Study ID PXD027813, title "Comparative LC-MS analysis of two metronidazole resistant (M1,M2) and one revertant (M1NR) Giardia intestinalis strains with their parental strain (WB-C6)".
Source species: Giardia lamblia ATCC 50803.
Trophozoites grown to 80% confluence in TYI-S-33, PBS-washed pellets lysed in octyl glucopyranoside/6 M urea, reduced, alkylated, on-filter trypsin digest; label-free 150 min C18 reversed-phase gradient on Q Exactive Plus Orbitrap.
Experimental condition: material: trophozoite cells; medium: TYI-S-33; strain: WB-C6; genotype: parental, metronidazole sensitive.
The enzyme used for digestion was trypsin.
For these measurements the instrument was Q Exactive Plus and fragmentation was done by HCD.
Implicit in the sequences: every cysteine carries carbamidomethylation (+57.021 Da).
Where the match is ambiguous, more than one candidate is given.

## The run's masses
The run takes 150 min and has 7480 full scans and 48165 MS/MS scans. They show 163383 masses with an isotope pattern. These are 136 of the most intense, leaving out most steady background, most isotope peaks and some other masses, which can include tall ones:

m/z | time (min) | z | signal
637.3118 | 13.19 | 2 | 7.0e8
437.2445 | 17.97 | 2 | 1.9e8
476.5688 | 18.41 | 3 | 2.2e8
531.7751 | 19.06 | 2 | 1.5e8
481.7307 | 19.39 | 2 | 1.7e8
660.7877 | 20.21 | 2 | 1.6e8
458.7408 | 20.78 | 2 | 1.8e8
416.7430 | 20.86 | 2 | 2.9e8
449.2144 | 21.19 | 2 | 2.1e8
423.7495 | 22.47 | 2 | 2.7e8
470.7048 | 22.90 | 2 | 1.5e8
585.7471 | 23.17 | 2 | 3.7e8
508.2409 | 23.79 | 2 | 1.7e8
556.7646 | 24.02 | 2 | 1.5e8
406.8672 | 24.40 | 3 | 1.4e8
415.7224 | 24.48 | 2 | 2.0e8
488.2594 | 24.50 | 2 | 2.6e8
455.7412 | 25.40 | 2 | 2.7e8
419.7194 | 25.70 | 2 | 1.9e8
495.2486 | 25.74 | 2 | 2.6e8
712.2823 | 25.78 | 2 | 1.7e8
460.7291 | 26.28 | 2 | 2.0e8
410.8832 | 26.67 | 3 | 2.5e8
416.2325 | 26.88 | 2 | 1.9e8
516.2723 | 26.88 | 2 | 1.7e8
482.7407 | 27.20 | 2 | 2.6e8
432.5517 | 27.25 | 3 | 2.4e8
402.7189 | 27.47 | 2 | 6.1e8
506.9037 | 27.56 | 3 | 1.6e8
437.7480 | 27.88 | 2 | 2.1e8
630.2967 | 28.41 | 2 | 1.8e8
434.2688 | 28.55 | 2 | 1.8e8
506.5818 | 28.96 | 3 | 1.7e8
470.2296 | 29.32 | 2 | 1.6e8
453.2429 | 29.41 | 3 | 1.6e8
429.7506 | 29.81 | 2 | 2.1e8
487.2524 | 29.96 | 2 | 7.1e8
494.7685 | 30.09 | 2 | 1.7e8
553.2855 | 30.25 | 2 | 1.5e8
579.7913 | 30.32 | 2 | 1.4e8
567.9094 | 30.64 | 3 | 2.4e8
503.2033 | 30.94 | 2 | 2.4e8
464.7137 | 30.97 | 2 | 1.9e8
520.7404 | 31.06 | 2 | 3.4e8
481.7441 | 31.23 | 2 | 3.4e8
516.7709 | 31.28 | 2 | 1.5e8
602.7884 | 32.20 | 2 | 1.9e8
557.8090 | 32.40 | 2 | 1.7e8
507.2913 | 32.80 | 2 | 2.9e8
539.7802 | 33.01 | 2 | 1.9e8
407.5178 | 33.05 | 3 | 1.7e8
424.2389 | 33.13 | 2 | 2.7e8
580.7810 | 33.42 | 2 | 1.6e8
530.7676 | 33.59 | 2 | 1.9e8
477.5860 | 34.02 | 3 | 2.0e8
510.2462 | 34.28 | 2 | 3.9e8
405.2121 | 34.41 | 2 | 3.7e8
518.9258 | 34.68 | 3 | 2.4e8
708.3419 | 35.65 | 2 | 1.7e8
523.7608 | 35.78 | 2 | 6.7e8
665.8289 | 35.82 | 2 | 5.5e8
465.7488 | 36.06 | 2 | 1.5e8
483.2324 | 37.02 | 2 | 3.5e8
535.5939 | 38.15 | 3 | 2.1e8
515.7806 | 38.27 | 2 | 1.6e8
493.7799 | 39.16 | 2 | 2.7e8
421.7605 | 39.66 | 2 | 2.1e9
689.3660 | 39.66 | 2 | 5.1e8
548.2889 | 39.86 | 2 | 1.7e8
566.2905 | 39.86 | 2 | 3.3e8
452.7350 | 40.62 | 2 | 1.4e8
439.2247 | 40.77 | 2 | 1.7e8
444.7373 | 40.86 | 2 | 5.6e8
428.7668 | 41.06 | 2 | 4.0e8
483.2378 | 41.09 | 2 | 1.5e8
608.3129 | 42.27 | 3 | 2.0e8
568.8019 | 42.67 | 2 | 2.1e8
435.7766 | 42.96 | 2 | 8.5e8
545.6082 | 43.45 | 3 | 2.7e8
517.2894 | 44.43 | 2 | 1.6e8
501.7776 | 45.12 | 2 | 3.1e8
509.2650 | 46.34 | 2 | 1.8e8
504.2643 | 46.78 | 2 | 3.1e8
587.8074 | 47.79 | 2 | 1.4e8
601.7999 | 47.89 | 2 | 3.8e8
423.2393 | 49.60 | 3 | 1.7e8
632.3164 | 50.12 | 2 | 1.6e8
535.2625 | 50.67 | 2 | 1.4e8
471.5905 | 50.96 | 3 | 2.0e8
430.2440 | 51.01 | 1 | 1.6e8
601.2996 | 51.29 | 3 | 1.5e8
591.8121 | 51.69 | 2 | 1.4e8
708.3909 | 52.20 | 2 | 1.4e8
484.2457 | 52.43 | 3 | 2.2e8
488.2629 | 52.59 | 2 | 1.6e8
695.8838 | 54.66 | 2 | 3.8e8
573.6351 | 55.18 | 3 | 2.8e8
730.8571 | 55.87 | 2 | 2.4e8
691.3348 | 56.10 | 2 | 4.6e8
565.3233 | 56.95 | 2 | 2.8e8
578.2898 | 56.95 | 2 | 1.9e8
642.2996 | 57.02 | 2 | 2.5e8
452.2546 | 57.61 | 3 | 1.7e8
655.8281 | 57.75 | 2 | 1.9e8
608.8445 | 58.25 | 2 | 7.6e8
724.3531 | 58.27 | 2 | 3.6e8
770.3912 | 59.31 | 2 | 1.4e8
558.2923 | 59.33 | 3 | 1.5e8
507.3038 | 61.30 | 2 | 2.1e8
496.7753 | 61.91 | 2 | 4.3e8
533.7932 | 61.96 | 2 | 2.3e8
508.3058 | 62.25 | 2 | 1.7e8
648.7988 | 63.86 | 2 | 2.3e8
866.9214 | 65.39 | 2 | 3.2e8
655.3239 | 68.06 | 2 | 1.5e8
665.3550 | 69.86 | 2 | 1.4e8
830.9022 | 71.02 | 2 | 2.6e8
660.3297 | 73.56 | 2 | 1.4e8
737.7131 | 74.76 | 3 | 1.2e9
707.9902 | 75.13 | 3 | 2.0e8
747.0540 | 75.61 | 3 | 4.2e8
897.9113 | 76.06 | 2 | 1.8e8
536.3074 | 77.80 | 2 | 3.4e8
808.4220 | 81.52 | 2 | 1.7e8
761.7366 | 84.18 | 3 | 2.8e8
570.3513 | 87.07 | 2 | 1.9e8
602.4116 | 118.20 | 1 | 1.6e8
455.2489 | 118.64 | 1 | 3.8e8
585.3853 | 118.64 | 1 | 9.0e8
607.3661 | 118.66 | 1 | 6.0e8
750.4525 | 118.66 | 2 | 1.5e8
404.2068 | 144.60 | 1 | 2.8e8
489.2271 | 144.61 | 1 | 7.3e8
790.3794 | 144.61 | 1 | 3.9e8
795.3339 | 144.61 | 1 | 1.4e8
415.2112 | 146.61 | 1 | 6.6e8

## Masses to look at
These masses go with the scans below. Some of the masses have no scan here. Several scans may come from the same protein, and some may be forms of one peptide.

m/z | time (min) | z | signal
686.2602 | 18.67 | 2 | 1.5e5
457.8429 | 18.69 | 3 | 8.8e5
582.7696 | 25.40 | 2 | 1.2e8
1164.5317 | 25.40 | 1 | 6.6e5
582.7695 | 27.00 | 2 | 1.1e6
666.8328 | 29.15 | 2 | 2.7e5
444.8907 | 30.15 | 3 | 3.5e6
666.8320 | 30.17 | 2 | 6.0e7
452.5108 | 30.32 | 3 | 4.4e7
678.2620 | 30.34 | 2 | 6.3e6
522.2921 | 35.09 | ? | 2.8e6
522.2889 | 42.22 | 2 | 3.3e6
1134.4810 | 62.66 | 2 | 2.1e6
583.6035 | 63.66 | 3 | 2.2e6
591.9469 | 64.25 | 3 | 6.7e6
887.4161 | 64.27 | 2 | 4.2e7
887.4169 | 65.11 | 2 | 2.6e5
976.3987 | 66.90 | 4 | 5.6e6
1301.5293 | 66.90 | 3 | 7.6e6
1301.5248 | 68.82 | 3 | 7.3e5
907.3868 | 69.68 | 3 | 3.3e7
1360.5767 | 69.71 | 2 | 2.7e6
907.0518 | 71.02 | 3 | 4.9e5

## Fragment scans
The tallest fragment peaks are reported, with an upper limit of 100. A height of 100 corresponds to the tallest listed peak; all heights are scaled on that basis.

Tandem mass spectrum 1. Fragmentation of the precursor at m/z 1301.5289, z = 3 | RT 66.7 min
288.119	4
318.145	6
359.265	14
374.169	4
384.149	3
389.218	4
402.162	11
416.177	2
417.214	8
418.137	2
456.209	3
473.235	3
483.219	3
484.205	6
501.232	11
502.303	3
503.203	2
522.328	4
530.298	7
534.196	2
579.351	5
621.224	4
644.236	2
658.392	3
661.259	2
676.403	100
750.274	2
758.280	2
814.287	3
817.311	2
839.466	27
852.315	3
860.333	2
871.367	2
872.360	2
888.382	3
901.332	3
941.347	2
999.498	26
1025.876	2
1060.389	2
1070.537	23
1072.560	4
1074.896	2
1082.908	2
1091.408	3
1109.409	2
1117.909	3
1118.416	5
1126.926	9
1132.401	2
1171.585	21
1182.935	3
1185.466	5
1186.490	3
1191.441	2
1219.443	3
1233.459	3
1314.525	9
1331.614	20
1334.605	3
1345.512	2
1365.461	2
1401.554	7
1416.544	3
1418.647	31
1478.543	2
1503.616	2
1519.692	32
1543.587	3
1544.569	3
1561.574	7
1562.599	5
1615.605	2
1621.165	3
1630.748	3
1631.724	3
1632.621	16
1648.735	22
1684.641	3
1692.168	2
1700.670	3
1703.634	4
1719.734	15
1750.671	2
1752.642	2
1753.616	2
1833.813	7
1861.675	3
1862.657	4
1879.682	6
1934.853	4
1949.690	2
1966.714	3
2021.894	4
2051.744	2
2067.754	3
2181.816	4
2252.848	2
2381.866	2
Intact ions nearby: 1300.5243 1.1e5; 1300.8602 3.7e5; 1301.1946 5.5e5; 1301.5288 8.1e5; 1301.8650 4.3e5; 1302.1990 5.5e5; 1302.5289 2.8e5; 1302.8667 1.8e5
Peptide call: TDANVCNLCHESCASCSTNAETSCTACYPGYVLK selected as M+2
Estimated probability: 0.99
Alternatives: nothing close
Peak identities: 359.265 (y3), 522.328 (y4), 579.351 (y5), 676.403 (y6), 839.466 (y7), 999.498 (y8), 1070.537 (y9), 1171.585 (y10), 1331.614 (y11), 1418.647 (y12), 1519.692 (y13), 1648.735 (y14), 1833.813 (y16), 1934.853 (y17), 2021.894 (y18), 1700.670 (y29^2), 288.119 (b3), 402.162 (b4), 501.232 (b5), 661.259 (b6), 888.382 (b8), 1314.525 (b11), 1401.554 (b12), 1561.574 (b13), 1632.621 (b14), 860.333 (b15^2), 1879.682 (b16), 1966.714 (b17), 2067.754 (b18), 2181.816 (b19), 1091.408 (b19^2), 2252.848 (b20), 1126.926 (b20^2), 2381.866 (b21), 1191.441 (b21^2), 1692.168 (y29-17^2), 384.149 (b4-18), 483.219 (b5-18), 484.205 (b5-17), 644.236 (b6-17), 758.280 (b7-17), 871.367 (b8-17), 1544.569 (b13-17), 1615.605 (b14-17), 1861.675 (b16-18), 1862.657 (b16-17), 1949.690 (b17-17), 1025.876 (b18-17^2), 1118.416 (b20-17^2), 1182.935 (b21-17^2), 1233.459 (b22-17^2), 374.169 (a4), 473.235 (a5), 318.145 (internal-YPG), 416.177 (internal-TNAE), 417.214 (internal-PGYV), 530.298 (internal-PGYVL)

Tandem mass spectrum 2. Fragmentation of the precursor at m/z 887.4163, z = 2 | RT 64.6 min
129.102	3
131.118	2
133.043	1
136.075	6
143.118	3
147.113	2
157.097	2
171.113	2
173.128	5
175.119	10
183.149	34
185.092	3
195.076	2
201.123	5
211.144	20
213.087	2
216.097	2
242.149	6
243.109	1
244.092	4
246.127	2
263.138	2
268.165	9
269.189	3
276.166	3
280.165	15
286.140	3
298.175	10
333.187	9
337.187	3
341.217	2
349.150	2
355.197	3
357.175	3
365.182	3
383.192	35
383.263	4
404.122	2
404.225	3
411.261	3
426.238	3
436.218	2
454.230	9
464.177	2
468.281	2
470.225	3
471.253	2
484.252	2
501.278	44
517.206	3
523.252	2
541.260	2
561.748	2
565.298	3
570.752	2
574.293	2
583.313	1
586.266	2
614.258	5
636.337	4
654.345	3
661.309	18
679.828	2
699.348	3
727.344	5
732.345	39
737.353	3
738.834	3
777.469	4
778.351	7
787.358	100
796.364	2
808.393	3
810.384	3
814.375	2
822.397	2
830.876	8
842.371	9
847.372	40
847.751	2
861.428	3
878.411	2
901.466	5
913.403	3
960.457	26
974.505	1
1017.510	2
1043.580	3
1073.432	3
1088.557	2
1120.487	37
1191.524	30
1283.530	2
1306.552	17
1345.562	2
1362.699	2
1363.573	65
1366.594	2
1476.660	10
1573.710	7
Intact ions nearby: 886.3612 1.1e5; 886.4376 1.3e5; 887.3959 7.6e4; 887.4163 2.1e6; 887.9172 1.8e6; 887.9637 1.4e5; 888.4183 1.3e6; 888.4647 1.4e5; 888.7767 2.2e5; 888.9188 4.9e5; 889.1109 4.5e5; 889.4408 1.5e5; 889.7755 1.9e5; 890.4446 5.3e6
Peptide call: LSPLGDACLDACPAGTR
Estimated probability: 0.99
Alternatives: nothing close
Peak identities: 175.119 (y1), 276.166 (y2), 333.187 (y3), 404.225 (y4), 501.278 (y5), 661.309 (y6), 732.345 (y7), 847.372 (y8), 960.457 (y9), 1120.487 (y10), 1191.524 (y11), 1306.552 (y12), 1363.573 (y13), 1476.660 (y14), 738.834 (y14^2), 1573.710 (y15), 787.358 (y15^2), 830.876 (y16^2), 201.123 (b2), 298.175 (b3), 411.261 (b4), 468.281 (b5), 583.313 (b6), 654.345 (b7), 814.375 (b8), 484.252 (y5-17), 1345.562 (y13-18), 778.351 (y15-18^2), 280.165 (b3-18), 565.298 (b6-18), 636.337 (b7-18), 796.364 (b8-18), 173.128 (a2), 383.263 (a4), 878.411 (prec-18^2), 143.118 (internal-LG-28), 157.097 (internal-SP-28), 171.113 (internal-LG), 183.149 (internal-PL-28), 185.092 (internal-SP), 211.144 (internal-PL), 244.092 (internal-GDA), 268.165 (internal-PLG), 286.140 (internal-LGD), 355.197 (internal-SPLG), 357.175 (internal-LGDA), 383.192 (internal-PLGD), 404.122 (internal-GDAC), 454.230 (internal-PLGDA), 614.258 (internal-PLGDAC), 133.043 (Imm-C(cam))

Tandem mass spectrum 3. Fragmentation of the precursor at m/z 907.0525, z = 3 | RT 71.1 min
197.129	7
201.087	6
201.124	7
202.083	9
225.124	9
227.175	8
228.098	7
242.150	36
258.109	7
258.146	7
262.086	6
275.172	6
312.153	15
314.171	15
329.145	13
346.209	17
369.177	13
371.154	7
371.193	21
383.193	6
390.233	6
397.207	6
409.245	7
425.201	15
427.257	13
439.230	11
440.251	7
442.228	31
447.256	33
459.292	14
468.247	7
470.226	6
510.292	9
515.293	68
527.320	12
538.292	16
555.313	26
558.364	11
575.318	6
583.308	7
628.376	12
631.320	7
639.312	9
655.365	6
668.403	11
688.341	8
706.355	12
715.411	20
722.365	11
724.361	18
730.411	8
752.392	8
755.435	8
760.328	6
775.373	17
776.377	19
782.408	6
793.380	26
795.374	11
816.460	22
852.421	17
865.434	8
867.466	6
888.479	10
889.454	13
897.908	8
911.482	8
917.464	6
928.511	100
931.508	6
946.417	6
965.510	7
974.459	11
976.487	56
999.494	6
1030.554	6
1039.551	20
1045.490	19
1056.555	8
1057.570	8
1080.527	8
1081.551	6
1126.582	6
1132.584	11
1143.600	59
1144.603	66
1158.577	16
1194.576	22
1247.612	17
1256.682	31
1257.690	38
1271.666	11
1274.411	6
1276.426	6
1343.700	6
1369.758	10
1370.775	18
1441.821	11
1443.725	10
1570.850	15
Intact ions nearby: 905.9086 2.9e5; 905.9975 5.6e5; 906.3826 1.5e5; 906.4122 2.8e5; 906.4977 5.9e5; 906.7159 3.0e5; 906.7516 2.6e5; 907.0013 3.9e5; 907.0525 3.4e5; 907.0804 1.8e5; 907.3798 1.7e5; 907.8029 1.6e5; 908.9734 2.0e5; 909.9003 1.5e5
Peptide call: YCDQCEEGYAPVDGVCTSIPATAR
Estimated probability: 0.90
Alternatives: nothing close
Peak identities: 515.293 (y5), 258.146 (y5^2), 628.376 (y6), 715.411 (y7), 816.460 (y8), 976.487 (y9), 538.292 (y10^2), 1132.584 (y11), 1247.612 (y12), 1443.725 (y14), 722.365 (y14^2), 1276.426 (b10)

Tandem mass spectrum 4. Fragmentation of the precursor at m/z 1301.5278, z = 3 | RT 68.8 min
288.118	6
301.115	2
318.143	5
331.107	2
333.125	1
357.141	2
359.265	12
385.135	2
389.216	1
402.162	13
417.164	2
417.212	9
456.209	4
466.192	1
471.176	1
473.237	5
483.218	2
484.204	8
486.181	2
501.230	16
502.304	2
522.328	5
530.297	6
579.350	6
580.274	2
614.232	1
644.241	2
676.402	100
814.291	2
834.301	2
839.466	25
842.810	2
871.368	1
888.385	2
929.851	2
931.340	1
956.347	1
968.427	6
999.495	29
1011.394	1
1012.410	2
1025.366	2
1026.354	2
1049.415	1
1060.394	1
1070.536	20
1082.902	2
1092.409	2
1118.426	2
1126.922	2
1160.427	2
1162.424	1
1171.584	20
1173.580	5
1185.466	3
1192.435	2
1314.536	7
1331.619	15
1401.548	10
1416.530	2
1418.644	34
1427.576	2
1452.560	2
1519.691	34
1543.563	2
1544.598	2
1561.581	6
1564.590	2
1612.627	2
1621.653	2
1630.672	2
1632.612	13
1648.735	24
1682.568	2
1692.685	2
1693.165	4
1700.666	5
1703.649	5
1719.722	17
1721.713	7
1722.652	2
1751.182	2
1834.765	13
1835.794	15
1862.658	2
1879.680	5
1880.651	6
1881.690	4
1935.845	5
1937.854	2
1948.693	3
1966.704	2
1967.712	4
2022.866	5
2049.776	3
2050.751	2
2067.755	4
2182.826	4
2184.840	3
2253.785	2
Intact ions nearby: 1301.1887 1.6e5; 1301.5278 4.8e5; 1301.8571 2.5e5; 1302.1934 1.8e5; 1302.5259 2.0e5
Peptide call: TDANVCNLCHESCASCSTNAETSCTACYPGYVLK selected as M+2
Estimated probability: 0.70
Alternatives: TDANVCNLCHESCASCSTN[Deamidated]AETSCTACYPGYVLK selected as M+1 (0.25)
A deamidated peptide is hard to tell from a heavier isotope of the unmodified one.
Peak identities (first sequence): 359.265 (y3), 522.328 (y4), 579.350 (y5), 676.402 (y6), 839.466 (y7), 999.495 (y8), 1070.536 (y9), 1171.584 (y10), 1331.619 (y11), 1418.644 (y12), 1519.691 (y13), 1648.735 (y14), 1700.666 (y29^2), 288.118 (b3), 402.162 (b4), 501.230 (b5), 888.385 (b8), 1185.466 (b10), 1401.548 (b12), 1561.581 (b13), 1632.612 (b14), 1879.680 (b16), 1966.704 (b17), 2067.755 (b18), 1126.922 (b20^2), 385.135 (b4-17), 483.218 (b5-18), 484.204 (b5-17), 644.241 (b6-17), 871.368 (b8-17), 1543.563 (b13-18), 1862.658 (b16-17), 931.340 (b16-18^2), 1948.693 (b17-18), 2050.751 (b18-17), 1082.902 (b19-17^2), 473.237 (a5), 301.115 (internal-DAN), 318.143 (internal-YPG), 333.125 (internal-CTA), 417.212 (internal-PGYV), 530.297 (internal-PGYVL), 1967.712 (b17 13C)

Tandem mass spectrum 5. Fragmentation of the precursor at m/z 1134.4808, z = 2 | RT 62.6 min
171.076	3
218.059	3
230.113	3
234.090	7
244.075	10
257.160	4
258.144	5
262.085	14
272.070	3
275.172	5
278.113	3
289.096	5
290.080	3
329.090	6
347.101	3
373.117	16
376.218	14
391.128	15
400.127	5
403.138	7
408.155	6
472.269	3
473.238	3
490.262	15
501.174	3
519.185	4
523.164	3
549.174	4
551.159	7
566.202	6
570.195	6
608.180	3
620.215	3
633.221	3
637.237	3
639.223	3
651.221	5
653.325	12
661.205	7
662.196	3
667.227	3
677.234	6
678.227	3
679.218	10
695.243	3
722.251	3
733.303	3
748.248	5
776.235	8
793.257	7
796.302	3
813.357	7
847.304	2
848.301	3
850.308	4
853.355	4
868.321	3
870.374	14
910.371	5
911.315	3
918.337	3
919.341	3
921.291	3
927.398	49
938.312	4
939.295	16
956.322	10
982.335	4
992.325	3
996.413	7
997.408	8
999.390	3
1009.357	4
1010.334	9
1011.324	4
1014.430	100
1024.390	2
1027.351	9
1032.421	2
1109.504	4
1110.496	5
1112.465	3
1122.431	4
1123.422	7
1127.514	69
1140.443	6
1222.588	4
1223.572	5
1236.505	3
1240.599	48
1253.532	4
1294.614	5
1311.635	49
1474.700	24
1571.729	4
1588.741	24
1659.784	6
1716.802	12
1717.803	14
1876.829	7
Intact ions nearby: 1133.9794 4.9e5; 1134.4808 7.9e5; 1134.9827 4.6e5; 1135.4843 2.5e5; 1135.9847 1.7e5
Peptide call: CTECGANYALLSGGCYNTQK selected as M+1
Estimated probability: 0.99
Alternatives: nothing close
Peak identities: 275.172 (y2), 376.218 (y3), 490.262 (y4), 653.325 (y5), 813.357 (y6), 870.374 (y7), 927.398 (y8), 1014.430 (y9), 1127.514 (y10), 1240.599 (y11), 1311.635 (y12), 1474.700 (y13), 1588.741 (y14), 1659.784 (y15), 1716.802 (y16), 1876.829 (y17), 262.085 (b2), 391.128 (b3), 551.159 (b4), 608.180 (b5), 679.218 (b6), 793.257 (b7), 956.322 (b8), 1027.351 (b9), 1140.443 (b10), 1253.532 (b11), 257.160 (y2-18), 258.144 (y2-17), 473.238 (y4-17), 853.355 (y7-17), 910.371 (y8-17), 996.413 (y9-18), 997.408 (y9-17), 1109.504 (y10-18), 1110.496 (y10-17), 1222.588 (y11-18), 1223.572 (y11-17), 1294.614 (y12-17), 244.075 (b2-18), 373.117 (b3-18), 661.205 (b6-18), 776.235 (b7-17), 938.312 (b8-18), 939.295 (b8-17), 1009.357 (b9-18), 1010.334 (b9-17), 1122.431 (b10-18), 1123.422 (b10-17), 1236.505 (b11-17), 234.090 (a2), 523.164 (a4), 651.221 (a6), 218.059 (internal-CG), 230.113 (internal-TQ), 272.070 (internal-EC-18), 278.113 (internal-NY), 289.096 (internal-CGA), 290.080 (internal-EC), 329.090 (internal-ECG-18), 347.101 (internal-ECG), 403.138 (internal-CGAN), 1717.803 (y16 13C)

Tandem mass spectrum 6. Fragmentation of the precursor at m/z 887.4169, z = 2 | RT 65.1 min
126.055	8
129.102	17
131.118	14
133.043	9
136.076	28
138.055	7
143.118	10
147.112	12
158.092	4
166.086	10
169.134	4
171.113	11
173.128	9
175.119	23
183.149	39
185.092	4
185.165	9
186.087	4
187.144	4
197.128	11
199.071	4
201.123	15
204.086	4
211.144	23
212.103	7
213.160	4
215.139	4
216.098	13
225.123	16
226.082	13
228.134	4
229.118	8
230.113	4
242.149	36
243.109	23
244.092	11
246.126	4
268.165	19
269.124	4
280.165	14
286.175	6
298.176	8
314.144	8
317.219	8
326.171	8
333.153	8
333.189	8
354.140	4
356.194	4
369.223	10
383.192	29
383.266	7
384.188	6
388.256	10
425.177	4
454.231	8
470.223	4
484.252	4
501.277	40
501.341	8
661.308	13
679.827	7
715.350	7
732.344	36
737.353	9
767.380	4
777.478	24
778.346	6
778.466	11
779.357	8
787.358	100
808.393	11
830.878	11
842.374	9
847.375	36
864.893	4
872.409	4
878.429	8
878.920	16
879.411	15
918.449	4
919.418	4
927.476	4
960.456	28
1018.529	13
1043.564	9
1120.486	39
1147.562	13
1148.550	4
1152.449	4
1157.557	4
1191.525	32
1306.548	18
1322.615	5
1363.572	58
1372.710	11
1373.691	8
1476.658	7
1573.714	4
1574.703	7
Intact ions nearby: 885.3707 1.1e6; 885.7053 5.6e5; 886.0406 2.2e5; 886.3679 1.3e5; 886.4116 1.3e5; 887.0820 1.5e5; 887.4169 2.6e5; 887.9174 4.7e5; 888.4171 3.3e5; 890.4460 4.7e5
Same precursor as scan 2. Shared peaks include scan 2's y10, y11, y12, y13, y14, y15, y15^2 and y16^2.
Peptide call: LSPLGDACLDACPAGTR
Estimated probability: 0.99
Alternatives: nothing close
Peak identities: 175.119 (y1), 333.189 (y3), 501.277 (y5), 661.308 (y6), 732.344 (y7), 847.375 (y8), 960.456 (y9), 1120.486 (y10), 1191.525 (y11), 1306.548 (y12), 1363.572 (y13), 1476.658 (y14), 1573.714 (y15), 787.358 (y15^2), 830.878 (y16^2), 201.123 (b2), 298.176 (b3), 158.092 (y1-17), 484.252 (y5-17), 778.346 (y15-18^2), 280.165 (b3-18), 173.128 (a2), 143.118 (internal-LG-28), 171.113 (internal-LG), 183.149 (internal-PL-28), 185.092 (internal-SP), 211.144 (internal-PL), 212.103 (internal-AGT-18), 229.118 (internal-LD), 230.113 (internal-AGT), 244.092 (internal-GDA), 268.165 (internal-PLG), 383.192 (internal-PLGD), 454.231 (internal-PLGDA), 133.043 (Imm-C(cam))

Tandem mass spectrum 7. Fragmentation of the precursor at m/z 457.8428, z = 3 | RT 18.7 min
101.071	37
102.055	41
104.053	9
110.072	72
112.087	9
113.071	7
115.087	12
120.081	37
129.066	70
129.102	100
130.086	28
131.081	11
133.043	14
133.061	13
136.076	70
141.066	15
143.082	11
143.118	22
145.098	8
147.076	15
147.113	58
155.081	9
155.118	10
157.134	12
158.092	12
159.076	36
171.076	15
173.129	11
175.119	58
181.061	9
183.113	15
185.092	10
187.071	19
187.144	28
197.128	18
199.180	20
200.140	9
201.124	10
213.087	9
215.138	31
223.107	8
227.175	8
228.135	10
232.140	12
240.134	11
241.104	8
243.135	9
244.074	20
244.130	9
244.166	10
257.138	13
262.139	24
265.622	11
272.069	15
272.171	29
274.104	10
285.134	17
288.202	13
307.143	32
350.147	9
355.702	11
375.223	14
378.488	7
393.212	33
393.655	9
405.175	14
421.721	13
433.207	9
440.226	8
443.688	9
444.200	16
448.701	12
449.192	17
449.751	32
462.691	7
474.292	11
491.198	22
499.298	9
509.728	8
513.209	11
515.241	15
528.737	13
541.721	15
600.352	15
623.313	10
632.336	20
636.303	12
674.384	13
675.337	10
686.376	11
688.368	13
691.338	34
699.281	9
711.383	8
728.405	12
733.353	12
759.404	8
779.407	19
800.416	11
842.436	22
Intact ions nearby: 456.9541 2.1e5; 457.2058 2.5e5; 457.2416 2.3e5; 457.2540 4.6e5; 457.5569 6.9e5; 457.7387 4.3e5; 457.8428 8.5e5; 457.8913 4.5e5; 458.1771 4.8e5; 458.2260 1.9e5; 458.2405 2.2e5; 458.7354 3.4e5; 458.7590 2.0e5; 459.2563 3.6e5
Peptide call: ECTGDFM[Oxidation]AHCK
Estimated probability: 0.99
Alternatives: nothing close
Peak identities: 147.113 (y1), 307.143 (y2), 444.200 (y3), 515.241 (y4), 405.175 (y6^2), 462.691 (y7^2), 491.198 (y8^2), 541.721 (y9^2), 129.102 (y1-18), 130.086 (y1-17), 509.728 (y9-64^2), 272.069 (b2-18), 102.055 (a1), 274.104 (internal-TGD), 104.053 (Imm-M), 110.072 (Imm-H), 120.081 (Imm-F), 133.043 (Imm-C(cam))

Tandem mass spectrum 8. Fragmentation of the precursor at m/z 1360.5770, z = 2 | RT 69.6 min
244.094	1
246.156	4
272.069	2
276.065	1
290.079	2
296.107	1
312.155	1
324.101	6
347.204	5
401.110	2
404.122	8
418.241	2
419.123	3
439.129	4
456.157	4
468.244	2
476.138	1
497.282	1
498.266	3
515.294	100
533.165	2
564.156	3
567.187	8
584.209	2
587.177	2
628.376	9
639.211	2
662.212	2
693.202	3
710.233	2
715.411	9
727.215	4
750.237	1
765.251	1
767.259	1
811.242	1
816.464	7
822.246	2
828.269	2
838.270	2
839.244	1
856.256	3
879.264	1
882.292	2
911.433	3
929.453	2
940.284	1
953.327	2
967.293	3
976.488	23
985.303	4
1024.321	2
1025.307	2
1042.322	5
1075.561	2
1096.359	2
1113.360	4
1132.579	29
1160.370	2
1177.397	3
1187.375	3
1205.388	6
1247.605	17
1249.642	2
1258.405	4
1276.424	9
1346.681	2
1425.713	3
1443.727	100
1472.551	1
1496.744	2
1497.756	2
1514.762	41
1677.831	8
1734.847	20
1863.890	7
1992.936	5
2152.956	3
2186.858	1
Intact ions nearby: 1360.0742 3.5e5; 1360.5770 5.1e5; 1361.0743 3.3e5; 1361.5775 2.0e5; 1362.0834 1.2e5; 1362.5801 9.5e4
Peptide call: YCDQCEEGYAPVDGVCTSIPATAR selected as M+1
Estimated probability: 0.99
Alternatives: nothing close
Peak identities: 246.156 (y2), 347.204 (y3), 418.241 (y4), 515.294 (y5), 628.376 (y6), 715.411 (y7), 816.464 (y8), 976.488 (y9), 1075.561 (y10), 1132.579 (y11), 1247.605 (y12), 1346.681 (y13), 1443.727 (y14), 1514.762 (y15), 1677.831 (y16), 1734.847 (y17), 1863.890 (y18), 1992.936 (y19), 2152.956 (y20), 324.101 (b2), 439.129 (b3), 567.187 (b4), 727.215 (b5), 856.256 (b6), 985.303 (b7), 1042.322 (b8), 1205.388 (b9), 1276.424 (b10), 1472.551 (b12), 497.282 (y5-18), 498.266 (y5-17), 1425.713 (y14-18), 1496.744 (y15-18), 967.293 (b7-18), 1024.321 (b8-18), 1025.307 (b8-17), 1187.375 (b9-18), 1258.405 (b10-18), 2186.858 (b19-18), 296.107 (a2), 828.269 (a6), 1177.397 (a9), 244.094 (internal-DQ), 272.069 (internal-CE-18), 276.065 (internal-CD), 290.079 (internal-CE), 312.155 (internal-PVD), 401.110 (internal-CEE-18), 404.122 (internal-CDQ), 419.123 (internal-CEE), 468.244 (internal-PVDGV), 533.165 (internal-DQCE), 564.156 (internal-CDQC), 1497.756 (y15-18 13C)

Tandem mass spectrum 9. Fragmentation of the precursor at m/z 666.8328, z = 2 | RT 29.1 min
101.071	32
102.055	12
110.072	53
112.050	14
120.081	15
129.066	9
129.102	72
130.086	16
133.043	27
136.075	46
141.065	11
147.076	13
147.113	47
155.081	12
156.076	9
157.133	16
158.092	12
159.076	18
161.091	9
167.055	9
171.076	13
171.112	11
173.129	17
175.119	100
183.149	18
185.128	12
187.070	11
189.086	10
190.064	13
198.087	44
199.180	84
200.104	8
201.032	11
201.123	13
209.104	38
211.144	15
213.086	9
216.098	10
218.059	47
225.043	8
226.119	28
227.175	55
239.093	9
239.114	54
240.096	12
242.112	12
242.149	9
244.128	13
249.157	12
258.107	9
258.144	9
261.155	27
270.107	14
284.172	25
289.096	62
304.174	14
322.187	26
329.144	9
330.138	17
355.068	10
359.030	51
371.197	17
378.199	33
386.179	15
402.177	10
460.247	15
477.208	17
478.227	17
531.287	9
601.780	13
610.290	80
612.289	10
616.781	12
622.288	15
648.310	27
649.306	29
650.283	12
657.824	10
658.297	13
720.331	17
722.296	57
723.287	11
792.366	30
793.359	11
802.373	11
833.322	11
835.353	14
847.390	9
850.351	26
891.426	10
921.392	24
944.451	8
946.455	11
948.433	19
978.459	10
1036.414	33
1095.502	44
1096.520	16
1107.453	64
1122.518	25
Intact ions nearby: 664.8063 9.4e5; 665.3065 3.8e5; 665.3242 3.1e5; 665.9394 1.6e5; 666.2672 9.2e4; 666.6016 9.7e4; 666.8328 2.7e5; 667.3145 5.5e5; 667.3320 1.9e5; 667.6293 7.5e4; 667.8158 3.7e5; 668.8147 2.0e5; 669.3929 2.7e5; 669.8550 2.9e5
Peptide call: LPGSSVCTAAQNK
Estimated probability: 0.99
Alternatives: nothing close
Peak identities: 147.113 (y1), 261.155 (y2), 460.247 (y4), 531.287 (y5), 792.366 (y7), 891.426 (y8), 978.459 (y9), 1122.518 (y11), 610.290 (y12^2), 211.144 (b2), 802.373 (b8), 944.451 (b10), 129.102 (y1-18), 130.086 (y1-17), 244.128 (y2-17), 601.780 (y12-17^2), 183.149 (a2), 657.824 (prec-18^2), 101.071 (Imm-Q), 133.043 (Imm-C(cam))

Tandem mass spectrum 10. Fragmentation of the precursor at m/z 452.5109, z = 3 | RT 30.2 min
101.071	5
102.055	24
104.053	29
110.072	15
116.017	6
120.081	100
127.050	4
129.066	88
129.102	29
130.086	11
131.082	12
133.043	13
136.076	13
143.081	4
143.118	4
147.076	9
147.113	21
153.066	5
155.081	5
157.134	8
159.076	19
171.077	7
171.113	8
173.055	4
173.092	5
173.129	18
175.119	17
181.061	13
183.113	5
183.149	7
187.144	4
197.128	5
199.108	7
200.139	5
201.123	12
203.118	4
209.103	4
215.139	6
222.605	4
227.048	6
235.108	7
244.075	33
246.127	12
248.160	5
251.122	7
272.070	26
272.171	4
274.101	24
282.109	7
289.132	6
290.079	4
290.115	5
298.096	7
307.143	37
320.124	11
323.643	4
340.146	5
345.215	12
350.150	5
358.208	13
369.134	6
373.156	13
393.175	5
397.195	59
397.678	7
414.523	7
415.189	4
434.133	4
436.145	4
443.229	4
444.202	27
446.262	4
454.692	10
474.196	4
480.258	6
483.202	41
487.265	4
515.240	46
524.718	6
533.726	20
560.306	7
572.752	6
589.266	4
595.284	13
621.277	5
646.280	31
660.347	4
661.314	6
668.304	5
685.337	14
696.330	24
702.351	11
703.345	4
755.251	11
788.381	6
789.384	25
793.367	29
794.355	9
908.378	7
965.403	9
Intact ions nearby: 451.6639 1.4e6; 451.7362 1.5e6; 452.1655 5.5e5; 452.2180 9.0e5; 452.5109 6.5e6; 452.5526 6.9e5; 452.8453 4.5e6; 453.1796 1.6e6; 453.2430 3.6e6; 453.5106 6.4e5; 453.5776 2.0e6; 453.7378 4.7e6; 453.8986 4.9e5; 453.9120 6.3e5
Relative to scan 7, this peptide measures about 16.00 Da lighter. The peaks in common include scan 7's y1, y2, y3 and y4. Shifted by that mass, divided by the ion's charge: scan 7's y7^2 to 454.692, y8^2 to 483.202, y9^2 to 533.726.
Peptide call: ECTGDFMAHCK
Estimated probability: 0.99
Alternatives: nothing close
Peak identities: 147.113 (y1), 307.143 (y2), 444.202 (y3), 222.605 (y3^2), 515.240 (y4), 646.280 (y5), 323.643 (y5^2), 908.378 (y7), 454.692 (y7^2), 965.403 (y8), 483.202 (y8^2), 533.726 (y9^2), 290.079 (b2), 129.102 (y1-18), 130.086 (y1-17), 289.132 (y2-18), 290.115 (y2-17), 474.196 (y8-18^2), 524.718 (y9-18^2), 272.070 (b2-18), 102.055 (a1), 274.101 (internal-TGD), 320.124 (internal-GDF), 340.146 (internal-MAH), 369.134 (internal-AHC), 434.133 (internal-CTGD), 104.053 (Imm-M), 110.072 (Imm-H), 120.081 (Imm-F), 133.043 (Imm-C(cam))
Probably mixed in: CIKPADINTPTK [z=3] - 248.160 (y2), 345.215 (y3), 446.262 (y4), 560.306 (y5), 685.337 (b6)

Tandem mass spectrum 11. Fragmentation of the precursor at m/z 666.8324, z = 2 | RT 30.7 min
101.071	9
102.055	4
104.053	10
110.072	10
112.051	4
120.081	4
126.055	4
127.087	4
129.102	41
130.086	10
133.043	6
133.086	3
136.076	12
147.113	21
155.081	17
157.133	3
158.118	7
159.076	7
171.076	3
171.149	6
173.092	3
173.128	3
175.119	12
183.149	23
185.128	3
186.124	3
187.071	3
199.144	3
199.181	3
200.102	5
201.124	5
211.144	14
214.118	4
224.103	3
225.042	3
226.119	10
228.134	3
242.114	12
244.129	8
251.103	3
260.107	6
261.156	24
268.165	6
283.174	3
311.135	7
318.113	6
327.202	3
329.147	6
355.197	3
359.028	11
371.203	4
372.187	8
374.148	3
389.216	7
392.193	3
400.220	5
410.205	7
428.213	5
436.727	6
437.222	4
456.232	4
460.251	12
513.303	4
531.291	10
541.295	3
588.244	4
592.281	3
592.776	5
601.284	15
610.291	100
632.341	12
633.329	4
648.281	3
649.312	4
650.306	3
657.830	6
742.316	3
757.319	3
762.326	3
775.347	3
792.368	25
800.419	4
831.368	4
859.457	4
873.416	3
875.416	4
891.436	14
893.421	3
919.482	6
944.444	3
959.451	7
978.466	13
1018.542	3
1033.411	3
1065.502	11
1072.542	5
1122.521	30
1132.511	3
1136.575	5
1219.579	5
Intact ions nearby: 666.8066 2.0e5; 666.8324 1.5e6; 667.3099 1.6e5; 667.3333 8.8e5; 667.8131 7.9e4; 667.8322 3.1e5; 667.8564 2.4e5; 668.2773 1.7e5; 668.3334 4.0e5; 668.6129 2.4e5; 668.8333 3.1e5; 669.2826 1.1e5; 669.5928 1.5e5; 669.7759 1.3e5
The same precursor as scan 9, but 2 min later. The peaks in common include that scan's y2, y4, y5, y7, y8, y9, y11 and y12^2.
Peptide call: LPGSSVCTAAQNK
Estimated probability: 0.99
Alternatives: nothing close
Peak identities: 147.113 (y1), 261.156 (y2), 389.216 (y3), 460.251 (y4), 531.291 (y5), 632.341 (y6), 792.368 (y7), 891.436 (y8), 978.466 (y9), 1065.502 (y10), 1122.521 (y11), 1219.579 (y12), 610.291 (y12^2), 211.144 (b2), 268.165 (b3), 355.197 (b4), 541.295 (b6), 873.416 (b9), 944.444 (b10), 129.102 (y1-18), 130.086 (y1-17), 244.129 (y2-17), 371.203 (y3-18), 372.187 (y3-17), 775.347 (y7-17), 437.222 (y8-18^2), 601.284 (y12-18^2), 183.149 (a2), 327.202 (a4), 513.303 (a6), 657.830 (prec-18^2), 127.087 (internal-PG-28), 155.081 (internal-PG), 173.092 (internal-TA), 200.102 (internal-AQ), 224.103 (internal-PGS-18), 242.114 (internal-PGS), 260.107 (internal-VC), 329.147 (internal-PGSS), 428.213 (internal-PGSSV), 588.244 (internal-PGSSVC), 101.071 (Imm-Q), 133.043 (Imm-C(cam))

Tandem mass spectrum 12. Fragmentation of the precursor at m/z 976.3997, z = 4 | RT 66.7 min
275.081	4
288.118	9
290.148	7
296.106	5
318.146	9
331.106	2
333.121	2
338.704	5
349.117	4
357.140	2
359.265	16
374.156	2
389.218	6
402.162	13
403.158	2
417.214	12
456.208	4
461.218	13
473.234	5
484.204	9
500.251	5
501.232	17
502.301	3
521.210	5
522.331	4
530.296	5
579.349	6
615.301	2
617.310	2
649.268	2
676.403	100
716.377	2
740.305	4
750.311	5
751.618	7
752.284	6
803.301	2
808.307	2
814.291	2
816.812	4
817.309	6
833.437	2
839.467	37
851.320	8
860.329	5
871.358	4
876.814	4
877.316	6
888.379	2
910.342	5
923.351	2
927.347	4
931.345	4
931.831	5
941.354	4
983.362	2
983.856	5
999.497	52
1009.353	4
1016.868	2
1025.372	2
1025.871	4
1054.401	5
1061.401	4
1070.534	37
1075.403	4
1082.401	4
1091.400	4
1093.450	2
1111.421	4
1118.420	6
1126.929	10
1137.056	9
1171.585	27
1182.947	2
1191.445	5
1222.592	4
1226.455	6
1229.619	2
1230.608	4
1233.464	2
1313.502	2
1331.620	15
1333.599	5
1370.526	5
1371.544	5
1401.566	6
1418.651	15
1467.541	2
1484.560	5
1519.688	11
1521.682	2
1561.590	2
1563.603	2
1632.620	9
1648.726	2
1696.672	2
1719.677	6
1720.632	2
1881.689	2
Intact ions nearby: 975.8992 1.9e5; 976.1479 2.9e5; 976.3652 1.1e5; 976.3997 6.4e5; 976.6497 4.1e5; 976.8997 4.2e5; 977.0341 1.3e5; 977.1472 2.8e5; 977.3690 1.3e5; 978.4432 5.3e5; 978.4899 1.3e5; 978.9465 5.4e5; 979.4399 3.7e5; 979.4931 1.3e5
Peptide call: TDANVCNLCHESCASCSTNAETSCTACYPGYVLK selected as M+2
Estimated probability: 0.99
Alternatives: nothing close
Peak identities: 359.265 (y3), 522.331 (y4), 579.349 (y5), 676.403 (y6), 338.704 (y6^2), 839.467 (y7), 999.497 (y8), 500.251 (y8^2), 1070.534 (y9), 1171.585 (y10), 1331.620 (y11), 1418.651 (y12), 1519.688 (y13), 1648.726 (y14), 288.118 (b3), 402.162 (b4), 501.232 (b5), 888.379 (b8), 1401.566 (b12), 1561.590 (b13), 1632.620 (b14), 816.812 (b14^2), 1719.677 (b15), 860.329 (b15^2), 983.856 (b17^2), 1091.400 (b19^2), 1126.929 (b20^2), 1191.445 (b21^2), 484.204 (b5-17), 871.358 (b8-17), 808.307 (b14-17^2), 851.320 (b15-18^2), 931.345 (b16-18^2), 931.831 (b16-17^2), 1025.372 (b18-18^2), 1025.871 (b18-17^2), 1082.401 (b19-18^2), 1118.420 (b20-17^2), 1182.947 (b21-17^2), 1233.464 (b22-17^2), 473.234 (a5), 275.081 (internal-CN), 318.146 (internal-YPG), 331.106 (internal-CST-18), 333.121 (internal-CTA), 349.117 (internal-CST), 417.214 (internal-PGYV), 530.296 (internal-PGYVL), 817.309 (b14^2 13C)

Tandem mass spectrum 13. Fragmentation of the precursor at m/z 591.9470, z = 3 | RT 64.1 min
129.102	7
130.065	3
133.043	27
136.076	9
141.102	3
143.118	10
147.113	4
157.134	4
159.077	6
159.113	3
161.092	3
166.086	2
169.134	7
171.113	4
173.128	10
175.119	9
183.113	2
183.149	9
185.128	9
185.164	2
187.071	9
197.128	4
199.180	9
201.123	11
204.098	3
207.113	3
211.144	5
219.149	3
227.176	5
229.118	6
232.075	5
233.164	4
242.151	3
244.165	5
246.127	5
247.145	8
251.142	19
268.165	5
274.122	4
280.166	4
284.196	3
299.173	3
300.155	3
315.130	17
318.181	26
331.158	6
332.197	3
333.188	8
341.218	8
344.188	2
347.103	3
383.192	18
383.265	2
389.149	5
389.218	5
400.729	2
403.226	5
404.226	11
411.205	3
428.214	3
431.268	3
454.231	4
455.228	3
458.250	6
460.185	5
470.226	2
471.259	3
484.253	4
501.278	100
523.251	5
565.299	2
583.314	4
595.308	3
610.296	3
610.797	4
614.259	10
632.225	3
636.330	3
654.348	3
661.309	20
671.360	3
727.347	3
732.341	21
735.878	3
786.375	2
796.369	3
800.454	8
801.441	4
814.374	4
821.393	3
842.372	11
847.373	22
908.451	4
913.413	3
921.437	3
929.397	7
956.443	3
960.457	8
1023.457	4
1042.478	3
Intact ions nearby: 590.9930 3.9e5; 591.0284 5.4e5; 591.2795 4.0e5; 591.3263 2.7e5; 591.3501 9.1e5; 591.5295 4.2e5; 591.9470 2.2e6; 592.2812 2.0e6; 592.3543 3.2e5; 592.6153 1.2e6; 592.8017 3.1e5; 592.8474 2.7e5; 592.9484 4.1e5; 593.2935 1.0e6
Same neutral mass as scan 6, at another charge. The peaks in common include scan 6's b2, y1, y3, y5, y6, y7, y8 and y9.
Peptide call: LSPLGDACLDACPAGTR
Estimated probability: 0.99
Alternatives: nothing close
Peak identities: 175.119 (y1), 333.188 (y3), 404.226 (y4), 501.278 (y5), 251.142 (y5^2), 661.309 (y6), 331.158 (y6^2), 732.341 (y7), 847.373 (y8), 960.457 (y9), 201.123 (b2), 583.314 (b6), 654.348 (b7), 814.374 (b8), 1042.478 (b10), 484.253 (y5-17), 183.113 (b2-18), 280.166 (b3-18), 565.299 (b6-18), 636.330 (b7-18), 796.369 (b8-18), 173.128 (a2), 268.165 (internal-PLG), 300.155 (internal-LDA), 347.103 (internal-DAC), 383.192 (internal-PLGD), 389.149 (internal-CLD), 454.231 (internal-PLGDA), 460.185 (internal-DACL), 614.259 (internal-PLGDAC), 133.043 (Imm-C(cam))

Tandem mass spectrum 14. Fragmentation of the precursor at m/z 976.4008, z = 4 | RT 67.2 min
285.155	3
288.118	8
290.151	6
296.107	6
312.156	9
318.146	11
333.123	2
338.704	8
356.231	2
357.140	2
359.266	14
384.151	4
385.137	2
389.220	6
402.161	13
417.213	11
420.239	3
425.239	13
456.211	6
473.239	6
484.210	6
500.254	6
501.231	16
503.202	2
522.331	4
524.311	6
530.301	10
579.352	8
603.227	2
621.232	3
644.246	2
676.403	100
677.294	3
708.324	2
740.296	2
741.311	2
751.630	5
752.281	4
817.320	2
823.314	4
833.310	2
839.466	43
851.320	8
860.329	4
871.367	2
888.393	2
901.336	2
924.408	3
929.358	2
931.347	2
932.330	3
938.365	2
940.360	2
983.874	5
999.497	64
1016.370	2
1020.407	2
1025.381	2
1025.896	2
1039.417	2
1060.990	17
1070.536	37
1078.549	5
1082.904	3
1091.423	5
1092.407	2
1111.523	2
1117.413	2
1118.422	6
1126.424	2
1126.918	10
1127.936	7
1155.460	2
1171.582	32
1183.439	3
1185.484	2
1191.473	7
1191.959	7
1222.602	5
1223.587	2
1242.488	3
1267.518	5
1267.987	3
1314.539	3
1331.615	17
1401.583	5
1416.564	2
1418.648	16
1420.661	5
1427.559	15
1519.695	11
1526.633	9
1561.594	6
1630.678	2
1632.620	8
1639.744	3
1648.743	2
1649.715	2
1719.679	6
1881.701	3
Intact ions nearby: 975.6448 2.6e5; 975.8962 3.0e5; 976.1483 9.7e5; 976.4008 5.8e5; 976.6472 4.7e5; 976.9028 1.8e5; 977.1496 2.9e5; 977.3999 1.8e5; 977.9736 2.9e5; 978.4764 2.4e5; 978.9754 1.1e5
Peptide call: TDANVCNLCHESCASCSTNAETSCTACYPGYVLK selected as M+2
Estimated probability: 0.99
Alternatives: nothing close
Peak identities: 359.266 (y3), 522.331 (y4), 579.352 (y5), 676.403 (y6), 338.704 (y6^2), 839.466 (y7), 420.239 (y7^2), 999.497 (y8), 500.254 (y8^2), 1070.536 (y9), 1171.582 (y10), 1331.615 (y11), 1418.648 (y12), 1519.695 (y13), 1648.743 (y14), 288.118 (b3), 402.161 (b4), 501.231 (b5), 888.393 (b8), 1185.484 (b10), 1314.539 (b11), 1561.594 (b13), 1632.620 (b14), 1719.679 (b15), 860.329 (b15^2), 940.360 (b16^2), 983.874 (b17^2), 1091.423 (b19^2), 1126.918 (b20^2), 384.151 (b4-18), 385.137 (b4-17), 484.210 (b5-17), 644.246 (b6-17), 871.367 (b8-17), 851.320 (b15-18^2), 931.347 (b16-18^2), 1025.381 (b18-18^2), 1082.904 (b19-17^2), 1118.422 (b20-17^2), 473.239 (a5), 285.155 (internal-ANV), 318.146 (internal-YPG), 333.123 (internal-CTA), 417.213 (internal-PGYV), 530.301 (internal-PGYVL)

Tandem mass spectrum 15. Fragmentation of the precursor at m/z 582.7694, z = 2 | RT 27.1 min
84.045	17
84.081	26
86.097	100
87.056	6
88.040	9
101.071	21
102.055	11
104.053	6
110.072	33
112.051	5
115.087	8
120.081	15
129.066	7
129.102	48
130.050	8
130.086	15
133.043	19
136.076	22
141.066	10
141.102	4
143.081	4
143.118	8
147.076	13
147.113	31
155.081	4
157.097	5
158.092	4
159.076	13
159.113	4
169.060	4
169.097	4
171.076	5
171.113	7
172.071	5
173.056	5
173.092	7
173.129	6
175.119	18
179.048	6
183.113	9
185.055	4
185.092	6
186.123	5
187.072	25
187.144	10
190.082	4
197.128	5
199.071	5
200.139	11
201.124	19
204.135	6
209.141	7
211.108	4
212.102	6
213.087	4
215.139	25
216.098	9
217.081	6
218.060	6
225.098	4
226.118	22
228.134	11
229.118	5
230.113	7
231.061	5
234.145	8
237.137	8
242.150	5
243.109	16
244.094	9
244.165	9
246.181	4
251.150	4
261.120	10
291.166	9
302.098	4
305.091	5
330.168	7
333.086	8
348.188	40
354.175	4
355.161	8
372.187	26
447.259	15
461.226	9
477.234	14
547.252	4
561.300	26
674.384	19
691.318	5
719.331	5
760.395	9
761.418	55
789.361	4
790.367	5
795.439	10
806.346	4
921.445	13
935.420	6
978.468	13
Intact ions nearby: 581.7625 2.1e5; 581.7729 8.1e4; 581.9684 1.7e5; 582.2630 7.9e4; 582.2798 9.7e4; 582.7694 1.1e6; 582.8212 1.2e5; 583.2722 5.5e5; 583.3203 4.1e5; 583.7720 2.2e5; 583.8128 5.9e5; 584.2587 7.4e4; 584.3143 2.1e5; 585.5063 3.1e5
Peptide call: ADGCSLNVGGSK
Estimated probability: 0.99
Alternatives: nothing close
Peak identities: 147.113 (y1), 234.145 (y2), 291.166 (y3), 348.188 (y4), 447.259 (y5), 561.300 (y6), 674.384 (y7), 761.418 (y8), 921.445 (y9), 461.226 (y9^2), 978.468 (y10), 547.252 (y11^2), 187.072 (b2), 244.094 (b3), 129.102 (y1-18), 130.086 (y1-17), 169.060 (b2-18), 159.076 (a2), 216.098 (a3), 305.091 (internal-GCS), 333.086 (internal-DGC), 84.081 (Imm-K-17), 86.097 (Imm-L/I), 87.056 (Imm-N), 88.040 (Imm-D), 133.043 (Imm-C(cam))

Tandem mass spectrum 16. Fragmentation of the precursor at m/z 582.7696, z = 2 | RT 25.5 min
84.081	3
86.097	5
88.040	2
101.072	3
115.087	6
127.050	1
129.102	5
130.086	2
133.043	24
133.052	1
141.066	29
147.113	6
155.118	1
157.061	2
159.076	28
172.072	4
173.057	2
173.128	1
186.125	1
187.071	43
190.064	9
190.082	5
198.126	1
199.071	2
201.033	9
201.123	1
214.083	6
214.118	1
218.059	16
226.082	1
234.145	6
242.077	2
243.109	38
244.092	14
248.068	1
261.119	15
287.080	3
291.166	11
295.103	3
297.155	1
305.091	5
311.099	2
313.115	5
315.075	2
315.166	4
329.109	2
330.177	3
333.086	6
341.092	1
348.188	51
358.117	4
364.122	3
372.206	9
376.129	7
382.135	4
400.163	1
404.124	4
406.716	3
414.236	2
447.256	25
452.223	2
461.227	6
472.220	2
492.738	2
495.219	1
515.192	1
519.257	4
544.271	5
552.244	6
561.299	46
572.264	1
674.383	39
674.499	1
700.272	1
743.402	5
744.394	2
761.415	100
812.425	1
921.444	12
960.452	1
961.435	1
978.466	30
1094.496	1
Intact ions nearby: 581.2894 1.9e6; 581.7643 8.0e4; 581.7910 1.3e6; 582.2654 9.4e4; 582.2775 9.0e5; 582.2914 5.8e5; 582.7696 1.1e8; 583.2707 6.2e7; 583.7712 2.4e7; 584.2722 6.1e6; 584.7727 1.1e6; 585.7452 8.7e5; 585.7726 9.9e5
The same precursor as scan 15, but 2 min earlier. Recurring here: that scan's y4, y5, y6, y7, y8, y9, y9^2 and y10.
Peptide call: ADGCSLNVGGSK
Estimated probability: 0.99
Alternatives: nothing close
Peak identities: 147.113 (y1), 234.145 (y2), 291.166 (y3), 348.188 (y4), 447.256 (y5), 561.299 (y6), 674.383 (y7), 761.415 (y8), 921.444 (y9), 461.227 (y9^2), 978.466 (y10), 187.071 (b2), 244.092 (b3), 404.124 (b4), 129.102 (y1-18), 130.086 (y1-17), 330.177 (y4-18), 544.271 (y6-17), 743.402 (y8-18), 744.394 (y8-17), 372.206 (y8-18^2), 452.223 (y9-18^2), 960.452 (y10-18), 961.435 (y10-17), 226.082 (b3-18), 700.272 (b7-18), 159.076 (a2), 376.129 (a4), 173.057 (internal-DG), 173.128 (internal-SL-28), 186.125 (internal-NV-28), 190.064 (internal-GC-28), 201.123 (internal-SL), 214.118 (internal-NV), 218.059 (internal-GC), 248.068 (internal-CS), 287.080 (internal-GCS-18), 297.155 (internal-SLN-18), 305.091 (internal-GCS), 315.166 (internal-SLN), 333.086 (internal-DGC), 414.236 (internal-SLNV), 84.081 (Imm-K-17), 86.097 (Imm-L/I), 88.040 (Imm-D), 133.043 (Imm-C(cam))

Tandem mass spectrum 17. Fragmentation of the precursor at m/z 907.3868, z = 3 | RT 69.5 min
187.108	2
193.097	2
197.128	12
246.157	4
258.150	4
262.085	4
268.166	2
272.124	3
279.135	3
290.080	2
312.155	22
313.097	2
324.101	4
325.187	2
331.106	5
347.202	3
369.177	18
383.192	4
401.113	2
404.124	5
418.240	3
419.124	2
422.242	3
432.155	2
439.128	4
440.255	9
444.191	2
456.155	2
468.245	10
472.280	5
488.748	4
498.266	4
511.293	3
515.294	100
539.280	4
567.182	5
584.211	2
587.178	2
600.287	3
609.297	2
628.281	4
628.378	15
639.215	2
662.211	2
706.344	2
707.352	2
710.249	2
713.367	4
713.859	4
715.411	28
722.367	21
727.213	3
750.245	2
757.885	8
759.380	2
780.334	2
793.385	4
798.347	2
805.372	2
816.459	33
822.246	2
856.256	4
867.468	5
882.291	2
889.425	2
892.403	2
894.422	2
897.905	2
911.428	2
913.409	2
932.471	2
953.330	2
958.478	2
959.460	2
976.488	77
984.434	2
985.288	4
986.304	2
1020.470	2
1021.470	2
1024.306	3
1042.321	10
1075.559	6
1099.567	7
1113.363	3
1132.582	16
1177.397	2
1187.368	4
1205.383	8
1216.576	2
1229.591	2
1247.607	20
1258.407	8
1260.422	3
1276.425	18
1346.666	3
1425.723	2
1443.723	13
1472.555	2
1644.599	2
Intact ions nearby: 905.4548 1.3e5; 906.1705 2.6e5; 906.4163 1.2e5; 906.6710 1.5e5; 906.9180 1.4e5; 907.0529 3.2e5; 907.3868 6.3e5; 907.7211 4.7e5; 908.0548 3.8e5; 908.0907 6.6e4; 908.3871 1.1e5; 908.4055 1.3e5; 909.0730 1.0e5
Peptide call: YCDQCEEGYAPVDGVCTSIPATAR selected as M+1
Estimated probability: 0.99
Alternatives: nothing close
Peak identities: 246.157 (y2), 347.202 (y3), 418.240 (y4), 515.294 (y5), 258.150 (y5^2), 628.378 (y6), 715.411 (y7), 816.459 (y8), 976.488 (y9), 488.748 (y9^2), 1075.559 (y10), 1132.582 (y11), 1247.607 (y12), 1346.666 (y13), 1443.723 (y14), 722.367 (y14^2), 757.885 (y15^2), 324.101 (b2), 439.128 (b3), 567.182 (b4), 727.213 (b5), 856.256 (b6), 1042.321 (b8), 1205.383 (b9), 1276.425 (b10), 1472.555 (b12), 1644.599 (b14), 498.266 (y5-17), 958.478 (y9-18), 959.460 (y9-17), 1229.591 (y12-18), 1425.723 (y14-18), 713.367 (y14-18^2), 713.859 (y14-17^2), 1024.306 (b8-18), 1187.368 (b9-18), 1258.407 (b10-18), 1177.397 (a9), 197.128 (internal-PV), 262.085 (internal-CT), 268.166 (internal-APV), 272.124 (internal-VDG), 290.080 (internal-CE), 312.155 (internal-PVD), 369.177 (internal-PVDG), 383.192 (internal-APVD), 401.113 (internal-CEE-18), 404.124 (internal-CDQ), 419.124 (internal-CEE), 432.155 (internal-DGVC), 468.245 (internal-PVDGV)

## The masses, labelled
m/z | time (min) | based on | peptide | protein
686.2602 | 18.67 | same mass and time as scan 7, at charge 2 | ECTGDFM[Oxidation]AHCK | VSP AS8 (A0A644F515)
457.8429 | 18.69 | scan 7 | ECTGDFM[Oxidation]AHCK | VSP AS8 (A0A644F515)
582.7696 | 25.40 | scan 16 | ADGCSLNVGGSK | VSP AS8 (A0A644F515)
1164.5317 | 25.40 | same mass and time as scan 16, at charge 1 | ADGCSLNVGGSK | VSP AS8 (A0A644F515)
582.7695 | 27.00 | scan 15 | ADGCSLNVGGSK | VSP AS8 (A0A644F515)
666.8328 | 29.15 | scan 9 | LPGSSVCTAAQNK | VSP AS8 (A0A644F515)
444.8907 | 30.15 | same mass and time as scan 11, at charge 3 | LPGSSVCTAAQNK | VSP AS8 (A0A644F515)
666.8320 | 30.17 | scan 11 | LPGSSVCTAAQNK | VSP AS8 (A0A644F515)
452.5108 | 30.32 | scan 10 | ECTGDFMAHCK | VSP AS8 (A0A644F515)
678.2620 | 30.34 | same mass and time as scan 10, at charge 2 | ECTGDFMAHCK | VSP AS8 (A0A644F515)
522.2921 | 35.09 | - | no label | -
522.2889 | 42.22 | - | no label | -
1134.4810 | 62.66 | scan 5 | CTECGANYALLSGGCYNTQK selected as M+1 | VSP AS8 (A0A644F515)
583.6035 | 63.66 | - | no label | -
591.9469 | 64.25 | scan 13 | LSPLGDACLDACPAGTR | VSP AS8 (A0A644F515)
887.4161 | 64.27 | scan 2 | LSPLGDACLDACPAGTR | VSP AS8 (A0A644F515)
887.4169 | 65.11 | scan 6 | LSPLGDACLDACPAGTR | VSP AS8 (A0A644F515)
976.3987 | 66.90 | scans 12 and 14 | TDANVCNLCHESCASCSTNAETSCTACYPGYVLK selected as M+2 | VSP AS8 (A0A644F515)
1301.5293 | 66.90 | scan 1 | TDANVCNLCHESCASCSTNAETSCTACYPGYVLK selected as M+2 | VSP AS8 (A0A644F515)
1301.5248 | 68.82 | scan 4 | TDANVCNLCHESCASCSTNAETSCTACYPGYVLK selected as M+2 (uncertain) | VSP AS8 (A0A644F515)
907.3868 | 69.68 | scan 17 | YCDQCEEGYAPVDGVCTSIPATAR selected as M+1 | VSP AS8 (A0A644F515)
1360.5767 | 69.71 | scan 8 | YCDQCEEGYAPVDGVCTSIPATAR selected as M+1 | VSP AS8 (A0A644F515)
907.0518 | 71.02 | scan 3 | YCDQCEEGYAPVDGVCTSIPATAR | VSP AS8 (A0A644F515)

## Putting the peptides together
- Scans 1, 2, 3, 4, 5, 6, 7, 8, 9, 10, 11, 12, 13, 14, 15, 16 and 17: 7 peptides of VSP AS8 (GL50803_0040591, A0A644F515). These scans cover residues 322-372, 385-431 and 443-475 of its 617 residues.